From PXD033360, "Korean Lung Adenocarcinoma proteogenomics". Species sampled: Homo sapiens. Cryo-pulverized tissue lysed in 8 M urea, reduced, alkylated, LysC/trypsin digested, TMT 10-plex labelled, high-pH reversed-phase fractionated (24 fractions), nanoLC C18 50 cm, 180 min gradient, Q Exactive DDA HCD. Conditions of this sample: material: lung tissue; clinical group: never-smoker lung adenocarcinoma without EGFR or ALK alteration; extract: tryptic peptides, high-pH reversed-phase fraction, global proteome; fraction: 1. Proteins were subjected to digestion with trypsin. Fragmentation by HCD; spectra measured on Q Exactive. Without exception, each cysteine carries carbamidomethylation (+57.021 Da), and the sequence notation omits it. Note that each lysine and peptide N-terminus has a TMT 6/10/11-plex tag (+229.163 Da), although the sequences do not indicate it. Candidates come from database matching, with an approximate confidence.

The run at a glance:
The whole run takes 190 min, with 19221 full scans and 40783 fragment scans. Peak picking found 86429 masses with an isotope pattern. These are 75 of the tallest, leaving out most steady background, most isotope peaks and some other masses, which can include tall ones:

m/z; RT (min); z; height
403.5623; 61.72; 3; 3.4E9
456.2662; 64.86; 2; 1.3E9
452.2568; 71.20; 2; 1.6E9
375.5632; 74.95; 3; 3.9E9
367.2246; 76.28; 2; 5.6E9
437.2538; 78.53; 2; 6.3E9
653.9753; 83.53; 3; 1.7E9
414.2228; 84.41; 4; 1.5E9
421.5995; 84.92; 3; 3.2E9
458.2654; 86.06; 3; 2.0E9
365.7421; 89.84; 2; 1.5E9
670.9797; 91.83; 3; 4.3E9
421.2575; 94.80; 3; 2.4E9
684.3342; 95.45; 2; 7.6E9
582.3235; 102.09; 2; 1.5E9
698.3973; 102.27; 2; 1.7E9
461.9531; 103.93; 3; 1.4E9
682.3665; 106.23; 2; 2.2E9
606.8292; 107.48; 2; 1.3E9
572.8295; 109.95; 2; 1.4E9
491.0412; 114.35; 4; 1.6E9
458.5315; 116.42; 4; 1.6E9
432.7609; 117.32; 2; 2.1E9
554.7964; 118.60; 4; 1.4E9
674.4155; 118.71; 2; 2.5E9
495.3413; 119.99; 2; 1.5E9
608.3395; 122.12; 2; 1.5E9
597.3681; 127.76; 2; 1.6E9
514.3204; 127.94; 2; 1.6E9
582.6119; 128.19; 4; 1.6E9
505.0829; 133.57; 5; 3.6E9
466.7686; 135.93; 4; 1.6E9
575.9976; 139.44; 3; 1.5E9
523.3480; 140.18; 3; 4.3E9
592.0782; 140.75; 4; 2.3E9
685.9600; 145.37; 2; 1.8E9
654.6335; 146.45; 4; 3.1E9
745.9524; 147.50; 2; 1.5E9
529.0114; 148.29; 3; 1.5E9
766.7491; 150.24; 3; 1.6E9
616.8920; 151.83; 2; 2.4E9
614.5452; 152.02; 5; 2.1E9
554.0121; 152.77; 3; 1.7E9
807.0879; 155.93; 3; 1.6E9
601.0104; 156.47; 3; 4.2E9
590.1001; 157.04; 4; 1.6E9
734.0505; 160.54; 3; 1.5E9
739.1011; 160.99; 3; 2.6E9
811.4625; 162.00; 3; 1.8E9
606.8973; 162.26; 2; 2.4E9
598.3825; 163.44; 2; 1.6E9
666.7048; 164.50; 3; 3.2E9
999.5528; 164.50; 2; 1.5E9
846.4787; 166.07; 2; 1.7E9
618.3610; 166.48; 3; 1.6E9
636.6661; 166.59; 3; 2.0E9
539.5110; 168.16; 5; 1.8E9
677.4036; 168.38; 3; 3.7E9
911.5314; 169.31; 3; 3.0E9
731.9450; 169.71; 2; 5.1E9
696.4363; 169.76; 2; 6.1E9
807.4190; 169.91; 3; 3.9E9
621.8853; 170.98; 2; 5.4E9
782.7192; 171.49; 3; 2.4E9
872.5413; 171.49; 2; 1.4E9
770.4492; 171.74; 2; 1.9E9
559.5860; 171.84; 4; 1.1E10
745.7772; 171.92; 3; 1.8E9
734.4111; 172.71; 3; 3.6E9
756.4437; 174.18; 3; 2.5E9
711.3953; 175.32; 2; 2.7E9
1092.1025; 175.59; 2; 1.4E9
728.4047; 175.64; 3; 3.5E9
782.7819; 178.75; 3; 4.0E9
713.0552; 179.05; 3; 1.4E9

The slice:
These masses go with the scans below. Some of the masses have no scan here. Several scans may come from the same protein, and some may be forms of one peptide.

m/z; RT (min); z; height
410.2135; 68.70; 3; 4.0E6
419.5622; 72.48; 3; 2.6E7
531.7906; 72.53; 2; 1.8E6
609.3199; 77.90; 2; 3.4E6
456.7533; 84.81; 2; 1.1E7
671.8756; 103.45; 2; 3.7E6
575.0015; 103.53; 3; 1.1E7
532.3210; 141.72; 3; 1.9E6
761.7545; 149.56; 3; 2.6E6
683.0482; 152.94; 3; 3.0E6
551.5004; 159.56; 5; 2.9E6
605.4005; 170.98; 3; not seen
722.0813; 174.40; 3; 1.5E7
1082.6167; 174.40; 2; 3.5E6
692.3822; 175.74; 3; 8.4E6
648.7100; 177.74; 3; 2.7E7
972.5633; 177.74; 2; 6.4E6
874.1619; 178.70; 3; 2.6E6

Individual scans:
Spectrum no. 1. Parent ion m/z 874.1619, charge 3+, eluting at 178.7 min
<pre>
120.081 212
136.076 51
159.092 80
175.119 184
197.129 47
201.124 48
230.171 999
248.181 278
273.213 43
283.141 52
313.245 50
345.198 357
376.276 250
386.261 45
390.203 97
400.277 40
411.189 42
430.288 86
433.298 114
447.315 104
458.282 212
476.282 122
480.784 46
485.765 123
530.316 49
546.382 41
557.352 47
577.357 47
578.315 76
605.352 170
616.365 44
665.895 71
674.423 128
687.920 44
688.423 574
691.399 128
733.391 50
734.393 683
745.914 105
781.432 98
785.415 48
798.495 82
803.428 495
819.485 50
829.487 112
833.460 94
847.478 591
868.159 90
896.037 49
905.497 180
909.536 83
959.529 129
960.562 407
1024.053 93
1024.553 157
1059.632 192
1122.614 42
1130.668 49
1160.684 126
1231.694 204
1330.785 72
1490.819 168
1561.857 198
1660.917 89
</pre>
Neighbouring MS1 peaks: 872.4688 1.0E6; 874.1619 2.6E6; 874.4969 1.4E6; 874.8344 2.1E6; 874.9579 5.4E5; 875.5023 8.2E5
Peaks accounted for:
intact tag: 230.171
b4+: 734.393
b5+: 847.478
y7+: 803.428
b6+: 960.562
b1+: 345.198
b2+: 458.282
Imm-F: 120.081
y12+: 1561.857
b7+: 1059.632
y1+: 175.119
b3+: 605.352
y11+: 1490.819
y8+: 1160.684
y4+: 476.282
y11++: 745.914
y12++: 781.432
internal LFE: 390.203
precursor-H2O+++: 868.159
y13+: 1660.917
a2+: 430.288
b12++: 909.536
y10+: 1330.785
y10++: 665.895
a5+: 819.485
b8+: 1130.668
y7-H2O+: 785.415
internal IS: 201.124
a3+: 577.357
y9++: 616.365
Suggested sequence: DLFELLVACVAKPTETISR (confident)
Protein: Brefeldin A-inhibited guanine nucleotide-exchange protein 3 (ARFGEF3, Q5TH69)

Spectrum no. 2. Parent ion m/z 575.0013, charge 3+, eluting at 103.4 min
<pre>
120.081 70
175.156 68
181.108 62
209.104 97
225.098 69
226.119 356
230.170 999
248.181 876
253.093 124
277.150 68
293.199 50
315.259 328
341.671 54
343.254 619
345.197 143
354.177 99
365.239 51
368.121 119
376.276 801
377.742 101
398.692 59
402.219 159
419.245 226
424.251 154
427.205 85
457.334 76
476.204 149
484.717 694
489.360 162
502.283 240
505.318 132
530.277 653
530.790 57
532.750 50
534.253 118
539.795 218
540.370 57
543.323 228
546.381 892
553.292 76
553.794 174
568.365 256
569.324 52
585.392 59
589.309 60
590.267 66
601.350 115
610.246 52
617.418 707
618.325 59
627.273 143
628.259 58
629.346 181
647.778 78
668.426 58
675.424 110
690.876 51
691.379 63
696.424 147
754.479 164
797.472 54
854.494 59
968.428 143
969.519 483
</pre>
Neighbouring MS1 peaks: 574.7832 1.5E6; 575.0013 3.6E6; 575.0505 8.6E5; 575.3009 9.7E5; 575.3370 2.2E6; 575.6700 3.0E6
Peaks accounted for:
intact tag: 230.170
y3+: 546.381
y1+: 376.276
y4+: 617.418
b1+: 343.254
b7+: 969.519
a1+: 315.259
b3+: 568.365
b8++: 553.794
y5+: 754.479
y2+: 489.360
b4+: 696.424
internal PQQTGD: 627.273
y5++: 377.742
internal PQQ: 354.177
y11++ M+1: 691.379
b9++: 589.309
b6+: 854.494
a4+: 668.426
a3+: 540.370
b5+: 797.472
precursor-NH3+++: 569.324
y11++: 690.876
Suggested sequence: LPQQTGDHAGIK (confident)
Protein: Stimulator of interferon genes protein (STING1, Q86WV6)

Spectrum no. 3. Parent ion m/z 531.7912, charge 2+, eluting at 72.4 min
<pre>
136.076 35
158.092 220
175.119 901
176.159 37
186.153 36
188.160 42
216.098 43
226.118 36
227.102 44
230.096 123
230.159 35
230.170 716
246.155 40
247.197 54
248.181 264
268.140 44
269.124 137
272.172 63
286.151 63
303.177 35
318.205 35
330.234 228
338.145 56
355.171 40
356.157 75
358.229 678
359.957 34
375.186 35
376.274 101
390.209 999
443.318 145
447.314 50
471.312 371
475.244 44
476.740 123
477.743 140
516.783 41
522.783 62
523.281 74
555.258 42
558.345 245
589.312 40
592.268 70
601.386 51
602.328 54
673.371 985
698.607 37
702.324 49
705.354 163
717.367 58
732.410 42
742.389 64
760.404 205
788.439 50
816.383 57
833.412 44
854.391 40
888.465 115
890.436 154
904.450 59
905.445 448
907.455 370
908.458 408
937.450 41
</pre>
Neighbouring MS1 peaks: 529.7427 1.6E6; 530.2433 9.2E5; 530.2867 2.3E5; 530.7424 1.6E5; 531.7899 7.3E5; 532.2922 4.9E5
Peaks accounted for:
y3+: 390.209
b4+: 673.371
y1+: 175.119
intact tag: 230.170
b1+: 358.229
b2+: 471.312
b3+: 558.345
a1+: 330.234
y1-NH3+: 158.092
b5+: 760.404
y6+: 705.354
a2+: 443.318
b6+: 888.465
precursor-NH3++: 523.281
y5+: 592.268
b5-H2O+: 742.389
y2-NH3+: 286.151
precursor-H2O++: 522.783
internal SQ: 216.098
a5+: 732.410
y2+: 303.177
Suggested sequence: QLSDSQR (confident)
Protein: Rho GTPase-activating protein 25 (ARHGAP25, P42331)

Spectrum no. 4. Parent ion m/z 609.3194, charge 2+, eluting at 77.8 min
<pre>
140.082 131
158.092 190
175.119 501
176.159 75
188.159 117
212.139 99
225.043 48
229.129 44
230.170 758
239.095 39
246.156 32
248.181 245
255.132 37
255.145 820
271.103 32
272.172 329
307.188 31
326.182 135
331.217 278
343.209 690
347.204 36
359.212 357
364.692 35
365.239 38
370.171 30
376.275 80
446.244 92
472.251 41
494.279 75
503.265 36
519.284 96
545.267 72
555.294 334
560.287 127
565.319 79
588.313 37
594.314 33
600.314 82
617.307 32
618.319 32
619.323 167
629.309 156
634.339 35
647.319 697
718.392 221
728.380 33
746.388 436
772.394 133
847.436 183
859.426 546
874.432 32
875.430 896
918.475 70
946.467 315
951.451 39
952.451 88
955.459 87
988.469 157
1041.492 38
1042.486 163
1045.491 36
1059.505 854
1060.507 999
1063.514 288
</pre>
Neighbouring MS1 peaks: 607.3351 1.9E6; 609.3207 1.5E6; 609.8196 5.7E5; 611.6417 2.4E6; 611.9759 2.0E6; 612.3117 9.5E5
Peaks accounted for:
b7+: 875.430
y2-NH3+: 255.145
intact tag: 230.170
b5+: 647.319
y3+: 343.209
y9+: 859.426
y1+: 175.119
b6+: 746.388
b1+: 359.212
y2+: 272.172
b8+: 946.467
a1+: 331.217
a6+: 718.392
y1-NH3+: 158.092
a7+: 847.436
a5+: 619.323
b5-H2O+: 629.309
y3-NH3+: 326.182
y8+: 772.394
b4+: 560.287
b2+: 446.244
precursor-H2O++: 600.314
a8+: 918.475
y4+: 472.251
b3+: 503.265
b6-H2O+: 728.380
Suggested sequence: ESGGSVEAPR (confident)
Protein: Rab effector Noc2 (RPH3AL, Q9UNE2)

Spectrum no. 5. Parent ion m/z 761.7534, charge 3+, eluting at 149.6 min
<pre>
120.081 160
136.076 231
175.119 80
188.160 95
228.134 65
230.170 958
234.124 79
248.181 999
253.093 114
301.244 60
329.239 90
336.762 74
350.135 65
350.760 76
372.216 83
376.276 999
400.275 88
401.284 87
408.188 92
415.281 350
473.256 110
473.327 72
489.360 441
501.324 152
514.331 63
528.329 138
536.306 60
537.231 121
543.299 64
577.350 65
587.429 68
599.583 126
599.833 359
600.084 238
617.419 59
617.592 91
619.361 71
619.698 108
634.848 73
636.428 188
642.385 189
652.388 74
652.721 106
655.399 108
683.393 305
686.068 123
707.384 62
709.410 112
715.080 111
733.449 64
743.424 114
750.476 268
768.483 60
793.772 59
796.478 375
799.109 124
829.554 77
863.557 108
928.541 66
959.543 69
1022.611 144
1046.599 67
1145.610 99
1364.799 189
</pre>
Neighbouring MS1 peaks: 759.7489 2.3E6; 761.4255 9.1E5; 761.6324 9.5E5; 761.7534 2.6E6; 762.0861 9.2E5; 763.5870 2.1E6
Peaks accounted for:
y1+: 376.276
intact tag: 230.170
b6+: 796.478
b5+: 683.393
Imm-Y: 136.076
b3+: 473.256
a5+: 655.399
b9+: 1145.610
b7+: 959.543
internal YEG: 350.135
y3+: 577.350
a6+: 768.483
Suggested sequence: EGGPLLYEGISLTM(ox)NSK (probable)
Protein: Prolyl 3-hydroxylase 1 (P3H1, Q32P28)

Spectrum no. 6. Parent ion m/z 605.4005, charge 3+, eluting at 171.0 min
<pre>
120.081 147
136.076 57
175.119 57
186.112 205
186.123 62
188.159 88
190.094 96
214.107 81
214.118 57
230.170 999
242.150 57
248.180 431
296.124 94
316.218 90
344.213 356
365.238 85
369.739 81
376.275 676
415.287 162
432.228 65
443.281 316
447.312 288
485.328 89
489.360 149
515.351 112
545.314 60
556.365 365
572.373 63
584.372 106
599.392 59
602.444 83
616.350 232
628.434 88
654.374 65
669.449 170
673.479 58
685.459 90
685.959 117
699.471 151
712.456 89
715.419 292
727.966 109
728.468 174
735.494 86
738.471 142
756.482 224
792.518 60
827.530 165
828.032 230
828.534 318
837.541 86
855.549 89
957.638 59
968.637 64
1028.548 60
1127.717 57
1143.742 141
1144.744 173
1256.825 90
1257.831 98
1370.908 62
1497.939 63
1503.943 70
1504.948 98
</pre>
Peaks accounted for:
intact tag: 230.170
y1+: 376.275
b3+: 556.365
b1+: 344.213
y5-NH3+ M+1: 828.534
b2+: 443.281
b5+: 756.482
y8+ M+1: 1144.744
b4+: 669.449
y5-NH3+: 827.530
a2+: 415.287
y4-NH3+: 699.471
b5-H2O+: 738.471
y8+: 1143.742
y10++ M+1: 685.959
y2-NH3+: 515.351
y9+ M+1: 1257.831
y9+: 1256.825
a1+: 316.218
y10++: 685.459
b6+: 855.549
y3-NH3+: 628.434
b6-H2O+: 837.541
b7+: 968.637
y8++: 572.373
y6+: 957.638
Suggested sequence: NVLISVLQAIRK isolated at M+2 (confident)
Protein: Cytoplasmic FMR1-interacting protein 2 (CYFIP2, Q96F07)

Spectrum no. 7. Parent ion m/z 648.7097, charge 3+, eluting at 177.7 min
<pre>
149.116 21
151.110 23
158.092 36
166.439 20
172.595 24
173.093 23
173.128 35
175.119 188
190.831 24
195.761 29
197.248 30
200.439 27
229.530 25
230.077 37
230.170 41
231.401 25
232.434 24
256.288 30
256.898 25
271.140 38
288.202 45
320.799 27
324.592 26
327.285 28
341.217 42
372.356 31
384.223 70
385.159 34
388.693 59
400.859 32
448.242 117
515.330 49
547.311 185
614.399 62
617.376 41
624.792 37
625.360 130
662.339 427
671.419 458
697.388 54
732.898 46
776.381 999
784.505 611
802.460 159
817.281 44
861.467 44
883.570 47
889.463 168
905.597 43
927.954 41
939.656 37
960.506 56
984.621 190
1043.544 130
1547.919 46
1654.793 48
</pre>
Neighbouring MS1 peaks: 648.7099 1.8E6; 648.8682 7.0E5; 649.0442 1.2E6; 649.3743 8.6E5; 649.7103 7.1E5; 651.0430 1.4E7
Peaks accounted for:
b5+: 776.381
y7+: 784.505
y6+: 671.419
b4+: 662.339
y9+: 984.621
y1+: 175.119
b3+: 547.311
b6+: 889.463
b8-H2O+: 1043.544
b2+: 448.242
internal IGVN: 384.223
y5+: 614.399
b7+: 960.506
y4+: 515.330
y8+: 883.570
y2+: 288.202
a6+: 861.467
internal NLI: 341.217
intact tag: 230.170
internal GVN: 271.140
internal DN: 230.077
y1-NH3+: 158.092
internal AT: 173.093
Suggested sequence: MSVDNLATVIGVNLIR (confident)
Protein: Rho GTPase-activating protein 25 (ARHGAP25, P42331)

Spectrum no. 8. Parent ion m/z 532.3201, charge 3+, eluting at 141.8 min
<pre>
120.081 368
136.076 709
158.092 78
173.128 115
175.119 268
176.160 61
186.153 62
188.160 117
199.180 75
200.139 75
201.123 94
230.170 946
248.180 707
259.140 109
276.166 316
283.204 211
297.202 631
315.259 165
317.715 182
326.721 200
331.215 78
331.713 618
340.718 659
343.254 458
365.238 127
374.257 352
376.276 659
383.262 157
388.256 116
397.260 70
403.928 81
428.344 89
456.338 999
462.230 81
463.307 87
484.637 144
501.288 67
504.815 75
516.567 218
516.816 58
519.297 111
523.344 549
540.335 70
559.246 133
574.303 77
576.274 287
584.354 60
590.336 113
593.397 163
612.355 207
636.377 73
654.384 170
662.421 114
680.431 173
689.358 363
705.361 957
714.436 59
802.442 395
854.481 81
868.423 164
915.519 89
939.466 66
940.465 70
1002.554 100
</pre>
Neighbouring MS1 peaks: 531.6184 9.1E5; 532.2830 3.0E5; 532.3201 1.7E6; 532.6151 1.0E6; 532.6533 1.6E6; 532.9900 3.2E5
Peaks accounted for:
b2+: 456.338
intact tag: 230.170
b4++: 340.718
b3++: 297.202
b4-H2O++: 331.713
b1+: 343.254
y7+: 802.442
y6+: 689.358
y2+: 276.166
y5+: 576.274
y1+: 175.119
b4+: 680.431
a1+: 315.259
b3+: 593.397
y5-NH3+: 559.246
b5-H2O++: 388.256
internal SI-CO: 173.128
b4-H2O+: 662.421
y2-NH3+: 259.140
y9+: 1002.554
internal SI: 201.123
a2+: 428.344
y8+: 915.519
y4+: 462.230
y1-NH3+: 158.092
b5++: 397.260
Suggested sequence: ILHSILLNGETR (confident)
Protein: Ubiquitin conjugation factor E4 B (UBE4B, O95155)

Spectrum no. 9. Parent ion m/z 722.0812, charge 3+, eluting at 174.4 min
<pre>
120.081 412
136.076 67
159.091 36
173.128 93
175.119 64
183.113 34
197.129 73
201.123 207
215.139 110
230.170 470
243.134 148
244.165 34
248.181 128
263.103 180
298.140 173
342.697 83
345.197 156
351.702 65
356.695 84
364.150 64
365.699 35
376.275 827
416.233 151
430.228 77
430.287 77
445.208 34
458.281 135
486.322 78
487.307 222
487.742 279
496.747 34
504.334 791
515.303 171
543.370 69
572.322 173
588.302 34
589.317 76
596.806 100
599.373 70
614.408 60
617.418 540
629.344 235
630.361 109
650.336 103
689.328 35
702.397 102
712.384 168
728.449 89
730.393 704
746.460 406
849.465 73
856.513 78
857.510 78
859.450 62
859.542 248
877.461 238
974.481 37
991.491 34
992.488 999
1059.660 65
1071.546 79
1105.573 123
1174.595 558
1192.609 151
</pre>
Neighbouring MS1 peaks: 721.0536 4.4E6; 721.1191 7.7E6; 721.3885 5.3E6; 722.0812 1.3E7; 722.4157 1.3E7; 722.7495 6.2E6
Peaks accounted for:
b8+: 992.488
y1+: 376.275
y2+: 504.334
b6+: 730.393
b10-H2O+: 1174.595
y3+: 617.418
intact tag: 230.170
Imm-F: 120.081
y4+: 746.460
y5+: 859.542
b7+: 877.461
b5+: 629.344
a3+: 487.307
internal IS: 201.123
internal FD: 263.103
b4+: 572.322
b3+: 515.303
b6-H2O+: 712.384
b1+: 345.197
b10+: 1192.609
internal LE: 243.134
b2+: 458.281
b9+: 1105.573
internal LE-CO: 215.139
a6+: 702.397
internal IS-CO: 173.128
y4-H2O+: 728.449
y2-H2O+: 486.322
a2+: 430.287
a7+: 849.465
y7+: 1059.660
internal TFD: 364.150
b7-H2O+: 859.450
b8-H2O+: 974.481
internal IS-H2O: 183.113
Suggested sequence: DLGGGTFDISILEIQK (confident)
Protein: Stress-70 protein, mitochondrial (HSPA9, P38646)

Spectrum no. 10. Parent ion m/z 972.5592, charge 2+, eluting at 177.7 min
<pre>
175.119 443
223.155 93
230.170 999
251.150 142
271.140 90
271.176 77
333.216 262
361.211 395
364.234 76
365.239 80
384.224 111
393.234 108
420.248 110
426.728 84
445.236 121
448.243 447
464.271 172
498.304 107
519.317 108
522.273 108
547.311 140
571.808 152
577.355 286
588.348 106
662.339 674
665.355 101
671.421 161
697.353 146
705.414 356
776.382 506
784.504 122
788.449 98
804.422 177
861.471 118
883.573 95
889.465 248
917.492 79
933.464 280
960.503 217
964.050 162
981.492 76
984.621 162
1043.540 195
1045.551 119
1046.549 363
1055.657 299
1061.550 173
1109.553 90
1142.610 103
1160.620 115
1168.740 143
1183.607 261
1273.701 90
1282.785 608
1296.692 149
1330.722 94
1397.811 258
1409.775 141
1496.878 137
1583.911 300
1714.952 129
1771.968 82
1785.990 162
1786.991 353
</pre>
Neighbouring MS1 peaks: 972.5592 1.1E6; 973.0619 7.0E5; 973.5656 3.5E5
The same neutral mass as scan 7, in a different charge state and at about the same time. Recurring here: scan 7's b5+, b6+, b7+, y1+, y6+, y7+, y8+ and y9+.
Peaks accounted for:
intact tag: 230.170
b4+: 662.339
y12+: 1282.785
b5+: 776.382
b2+: 448.243
y1+: 175.119
b1+: 361.211
y15+: 1583.911
y10+: 1055.657
a1+: 333.216
y13+: 1397.811
b6+: 889.465
b7+: 960.503
b8-H2O+: 1043.540
b8+: 1061.550
y9+: 984.621
precursor-NH3++: 964.050
y6+: 671.421
y11+: 1168.740
b3+: 547.311
y14+: 1496.878
y7+: 784.504
a6+: 861.471
b9+: 1160.620
internal IGVN: 384.224
a2+: 420.248
a3+: 519.317
y4-NH3+: 498.304
b9-H2O+: 1142.610
y8+: 883.573
b11+: 1330.722
internal GVN: 271.140
b10+: 1273.701
y2-NH3+: 271.176
Suggested sequence: MSVDNLATVIGVNLIR (confident)
Protein: Rho GTPase-activating protein 25 (ARHGAP25, P42331)

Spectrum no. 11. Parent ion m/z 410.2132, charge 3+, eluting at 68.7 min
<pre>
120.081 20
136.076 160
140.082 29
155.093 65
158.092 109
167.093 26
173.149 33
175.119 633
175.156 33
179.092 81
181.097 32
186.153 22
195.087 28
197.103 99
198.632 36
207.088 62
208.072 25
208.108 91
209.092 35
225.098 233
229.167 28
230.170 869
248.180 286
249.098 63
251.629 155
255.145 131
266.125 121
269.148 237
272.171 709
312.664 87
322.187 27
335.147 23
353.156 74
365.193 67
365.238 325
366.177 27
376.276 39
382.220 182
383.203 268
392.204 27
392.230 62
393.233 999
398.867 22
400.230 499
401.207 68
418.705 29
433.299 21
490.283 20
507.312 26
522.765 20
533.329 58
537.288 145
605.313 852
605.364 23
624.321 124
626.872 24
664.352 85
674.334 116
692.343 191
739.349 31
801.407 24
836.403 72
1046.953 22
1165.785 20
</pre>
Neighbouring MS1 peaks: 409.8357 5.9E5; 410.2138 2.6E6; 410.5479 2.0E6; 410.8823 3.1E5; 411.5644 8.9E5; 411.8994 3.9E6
Peaks accounted for:
b1+: 393.233
intact tag: 230.170
b3+: 605.313
y2+: 272.171
y1+: 175.119
y3+: 400.230
a1+: 365.238
y3-NH3+: 383.203
y4++: 269.148
internal SH: 225.098
b4+: 692.343
y3-H2O+: 382.220
Imm-Y: 136.076
y4+: 537.288
y2-NH3+: 255.145
y5+: 624.321
internal HQ: 266.125
b4-H2O+: 674.334
y1-NH3+: 158.092
internal SH-CO: 197.103
y5++: 312.664
a4+: 664.352
internal SHQ: 353.156
y7+: 836.403
internal SH-H2O: 207.088
y6+: 739.349
y7++: 418.705
internal SHQ-H2O: 335.147
b2+: 490.283
Suggested sequence: YPDSHQPR (confident)
Protein: HCLS1-associated protein X-1 (HAX1, O00165)

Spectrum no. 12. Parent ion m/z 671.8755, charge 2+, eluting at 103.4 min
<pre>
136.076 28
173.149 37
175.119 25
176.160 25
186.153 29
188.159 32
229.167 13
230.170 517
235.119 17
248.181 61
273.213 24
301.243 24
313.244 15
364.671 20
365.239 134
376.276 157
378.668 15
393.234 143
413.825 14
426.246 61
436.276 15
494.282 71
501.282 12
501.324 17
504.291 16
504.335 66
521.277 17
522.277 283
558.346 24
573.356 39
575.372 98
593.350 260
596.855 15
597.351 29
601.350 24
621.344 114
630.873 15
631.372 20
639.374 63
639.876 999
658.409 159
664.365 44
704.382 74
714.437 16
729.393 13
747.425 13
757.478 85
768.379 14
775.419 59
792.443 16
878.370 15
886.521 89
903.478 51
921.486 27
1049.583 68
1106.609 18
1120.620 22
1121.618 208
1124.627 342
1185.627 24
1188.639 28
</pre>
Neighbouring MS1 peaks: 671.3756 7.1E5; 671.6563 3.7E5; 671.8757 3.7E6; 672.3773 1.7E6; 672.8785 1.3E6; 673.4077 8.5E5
Peaks accounted for:
precursor-CH4SO++: 639.876
intact tag: 230.170
b2+: 522.277
a3+: 593.350
y4-CH4SO+: 658.409
y1+: 376.276
b1+: 393.234
a1+: 365.239
b3+: 621.344
y3+: 575.372
y6-CH4SO+: 886.521
y5-CH4SO+: 757.478
b4-CH4SO+: 704.382
a2+: 494.282
y2+: 504.335
b5-CH4SO+: 775.419
b6-CH4SO+: 903.478
Imm-Y: 136.076
y3-NH3+: 558.346
b4+: 768.379
Suggested sequence: YEVM(ox)AQK (confident)
Protein: Keratin, type I cytoskeletal 20 (KRT20, P35900) (or a close relative)

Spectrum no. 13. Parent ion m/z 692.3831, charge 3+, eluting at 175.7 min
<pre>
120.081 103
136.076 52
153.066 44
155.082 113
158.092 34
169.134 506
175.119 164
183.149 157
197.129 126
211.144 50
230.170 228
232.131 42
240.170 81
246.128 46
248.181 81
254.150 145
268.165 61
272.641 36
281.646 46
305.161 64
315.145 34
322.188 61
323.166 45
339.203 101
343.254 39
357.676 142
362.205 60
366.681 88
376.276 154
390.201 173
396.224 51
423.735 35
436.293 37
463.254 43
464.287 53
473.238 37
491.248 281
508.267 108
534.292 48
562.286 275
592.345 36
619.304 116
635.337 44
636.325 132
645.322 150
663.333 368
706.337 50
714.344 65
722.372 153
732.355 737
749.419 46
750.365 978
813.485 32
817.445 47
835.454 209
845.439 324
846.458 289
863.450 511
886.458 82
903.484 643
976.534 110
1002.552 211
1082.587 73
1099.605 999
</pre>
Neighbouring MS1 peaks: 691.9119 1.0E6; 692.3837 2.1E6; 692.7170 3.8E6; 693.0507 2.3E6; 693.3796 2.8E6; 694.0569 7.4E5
Peaks accounted for:
y9+: 1099.605
b5+: 750.365
b5-H2O+: 732.355
y7+: 903.484
b6+: 863.450
internal PV-CO: 169.134
b4+: 663.333
b6-H2O+: 845.439
y6+: 846.458
b2+: 491.248
b3+: 562.286
intact tag: 230.170
y8+: 1002.552
a6+: 835.454
b1+: 390.201
y1+: 175.119
internal IP-CO: 183.149
a5+: 722.372
b4-H2O+: 645.322
internal PVG: 254.150
y4+: 636.325
internal PV: 197.129
y4-NH3+: 619.304
internal GP: 155.082
b7+: 976.534
y3+: 508.267
Imm-F: 120.081
internal PIQ: 339.203
y7-NH3+: 886.458
y9-NH3+: 1082.587
y2-NH3+: 305.161
y2+: 322.188
internal GPI: 268.165
a1+: 362.205
internal PVGPI: 464.287
internal GPIQ: 396.224
internal IP: 211.144
a3+: 534.292
a4+: 635.337
a2+: 463.254
b2-H2O+: 473.238
internal PVGPIQ: 592.345
y6++: 423.735
internal QW: 315.145
y1-NH3+: 158.092
Suggested sequence: CTATSLIPVGPIQWFR (confident)
Protein: Tyrosine-protein phosphatase non-receptor type substrate 1 (SIRPA, P78324)

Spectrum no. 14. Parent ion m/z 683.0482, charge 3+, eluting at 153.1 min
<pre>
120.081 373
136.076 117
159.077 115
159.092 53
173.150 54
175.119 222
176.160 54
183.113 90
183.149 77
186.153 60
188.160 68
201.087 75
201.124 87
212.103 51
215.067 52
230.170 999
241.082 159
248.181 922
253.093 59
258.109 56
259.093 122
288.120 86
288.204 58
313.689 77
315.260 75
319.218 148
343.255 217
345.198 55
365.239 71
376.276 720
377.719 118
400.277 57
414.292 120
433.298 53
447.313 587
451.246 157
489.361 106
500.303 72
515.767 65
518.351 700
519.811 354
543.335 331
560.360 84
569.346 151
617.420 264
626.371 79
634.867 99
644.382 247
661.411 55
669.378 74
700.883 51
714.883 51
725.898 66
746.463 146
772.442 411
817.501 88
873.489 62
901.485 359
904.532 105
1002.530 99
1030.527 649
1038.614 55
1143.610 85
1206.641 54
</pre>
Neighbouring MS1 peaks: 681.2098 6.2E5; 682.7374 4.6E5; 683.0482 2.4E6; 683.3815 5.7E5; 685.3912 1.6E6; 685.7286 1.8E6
Peaks accounted for:
intact tag: 230.170
y1+: 376.276
y3+: 518.351
b7+: 1030.527
y2+: 447.313
b5+: 772.442
b6+: 901.485
b3+: 543.335
y4+: 617.420
b4+: 644.382
b1+: 343.255
internal EE-H2O: 241.082
y5+: 746.463
internal EE: 259.093
b2+: 414.292
internal SA: 159.077
y7+: 904.532
a7+: 1002.530
internal IS-H2O: 183.113
y6+: 817.501
internal IS: 201.124
internal SAE: 288.120
b8+: 1143.610
b4-H2O+: 626.371
a1+: 315.260
internal AE: 201.087
y8-H2O++: 500.303
a6+: 873.489
internal QE: 258.109
Suggested sequence: LAETQEEISAEVAAK (confident)
Protein: Putative RNA-binding protein Luc7-like 2 (LUC7L2, Q9Y383)

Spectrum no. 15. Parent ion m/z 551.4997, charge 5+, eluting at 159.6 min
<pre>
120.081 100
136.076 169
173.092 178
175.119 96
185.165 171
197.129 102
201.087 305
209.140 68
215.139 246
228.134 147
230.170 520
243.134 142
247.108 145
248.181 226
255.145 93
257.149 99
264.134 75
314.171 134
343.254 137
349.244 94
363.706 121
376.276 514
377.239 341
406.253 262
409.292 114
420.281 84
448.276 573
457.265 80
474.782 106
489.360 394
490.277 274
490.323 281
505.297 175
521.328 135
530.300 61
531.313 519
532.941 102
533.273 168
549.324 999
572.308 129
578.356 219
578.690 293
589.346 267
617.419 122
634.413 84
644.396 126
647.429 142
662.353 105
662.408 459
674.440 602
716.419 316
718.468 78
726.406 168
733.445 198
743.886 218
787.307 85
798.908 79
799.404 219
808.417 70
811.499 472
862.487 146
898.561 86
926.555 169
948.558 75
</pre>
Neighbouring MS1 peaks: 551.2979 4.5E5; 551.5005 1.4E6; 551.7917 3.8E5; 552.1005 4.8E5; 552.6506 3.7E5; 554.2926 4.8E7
Peaks accounted for:
b3+: 549.324
y4+: 674.440
b2+: 448.276
intact tag: 230.170
b3-H2O+: 531.313
y1+: 376.276
y5+: 811.499
b4+: 662.408
y2+: 489.360
b1+: 377.239
internal AE: 201.087
y5++: 406.253
internal TL: 215.139
b5+: 733.445
internal AT: 173.092
Imm-Y: 136.076
internal VQ: 228.134
b6+: 862.487
internal EL: 243.134
a3+: 521.328
internal LAE: 314.171
b4-H2O+: 644.396
y3+: 617.419
y6++: 474.782
internal TL-H2O: 197.129
Imm-F: 120.081
a1+: 349.244
a4+: 634.413
a2+: 420.281
y6+: 948.558
y7-H2O++: 530.300
Suggested sequence: FATLAELVQYYM(ox)EHHGQLK isolated at M+1 (confident)
Protein: Tyrosine-protein phosphatase non-receptor type 11 (PTPN11, Q06124)

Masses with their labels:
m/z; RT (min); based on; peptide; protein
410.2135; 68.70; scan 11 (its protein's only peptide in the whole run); YPDSHQPR; HAX1 (rests on one peptide)
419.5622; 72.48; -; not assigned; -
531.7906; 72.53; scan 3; QLSDSQR; ARHGAP25
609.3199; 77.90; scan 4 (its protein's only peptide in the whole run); ESGGSVEAPR; RPH3AL (rests on one peptide)
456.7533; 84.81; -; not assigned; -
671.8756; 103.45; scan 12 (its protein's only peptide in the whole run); YEVM(ox)AQK; KRT20 (or a close relative) (rests on one peptide)
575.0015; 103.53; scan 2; LPQQTGDHAGIK; STING1
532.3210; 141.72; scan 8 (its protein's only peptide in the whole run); ILHSILLNGETR; UBE4B (rests on one peptide)
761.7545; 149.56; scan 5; EGGPLLYEGISLTM(ox)NSK; P3H1
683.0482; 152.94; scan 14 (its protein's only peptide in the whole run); LAETQEEISAEVAAK; LUC7L2 (rests on one peptide)
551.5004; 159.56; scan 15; FATLAELVQYYM(ox)EHHGQLK isolated at M+1; PTPN11
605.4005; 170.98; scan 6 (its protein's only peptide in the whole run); NVLISVLQAIRK isolated at M+2; CYFIP2 (rests on one peptide)
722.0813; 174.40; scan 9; DLGGGTFDISILEIQK; HSPA9
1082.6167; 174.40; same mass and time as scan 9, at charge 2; DLGGGTFDISILEIQK; HSPA9
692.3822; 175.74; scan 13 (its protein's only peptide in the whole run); CTATSLIPVGPIQWFR; SIRPA (rests on one peptide)
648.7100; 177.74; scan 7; MSVDNLATVIGVNLIR; ARHGAP25
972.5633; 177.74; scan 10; MSVDNLATVIGVNLIR; ARHGAP25
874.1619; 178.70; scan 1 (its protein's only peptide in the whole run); DLFELLVACVAKPTETISR; ARFGEF3 (rests on one peptide)

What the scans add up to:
- Scans 3, 7 and 10: 2 peptides of Rho GTPase-activating protein 25 (ARHGAP25, P42331). These scans cover residues 307-322 and 492-498 of its 645 residues.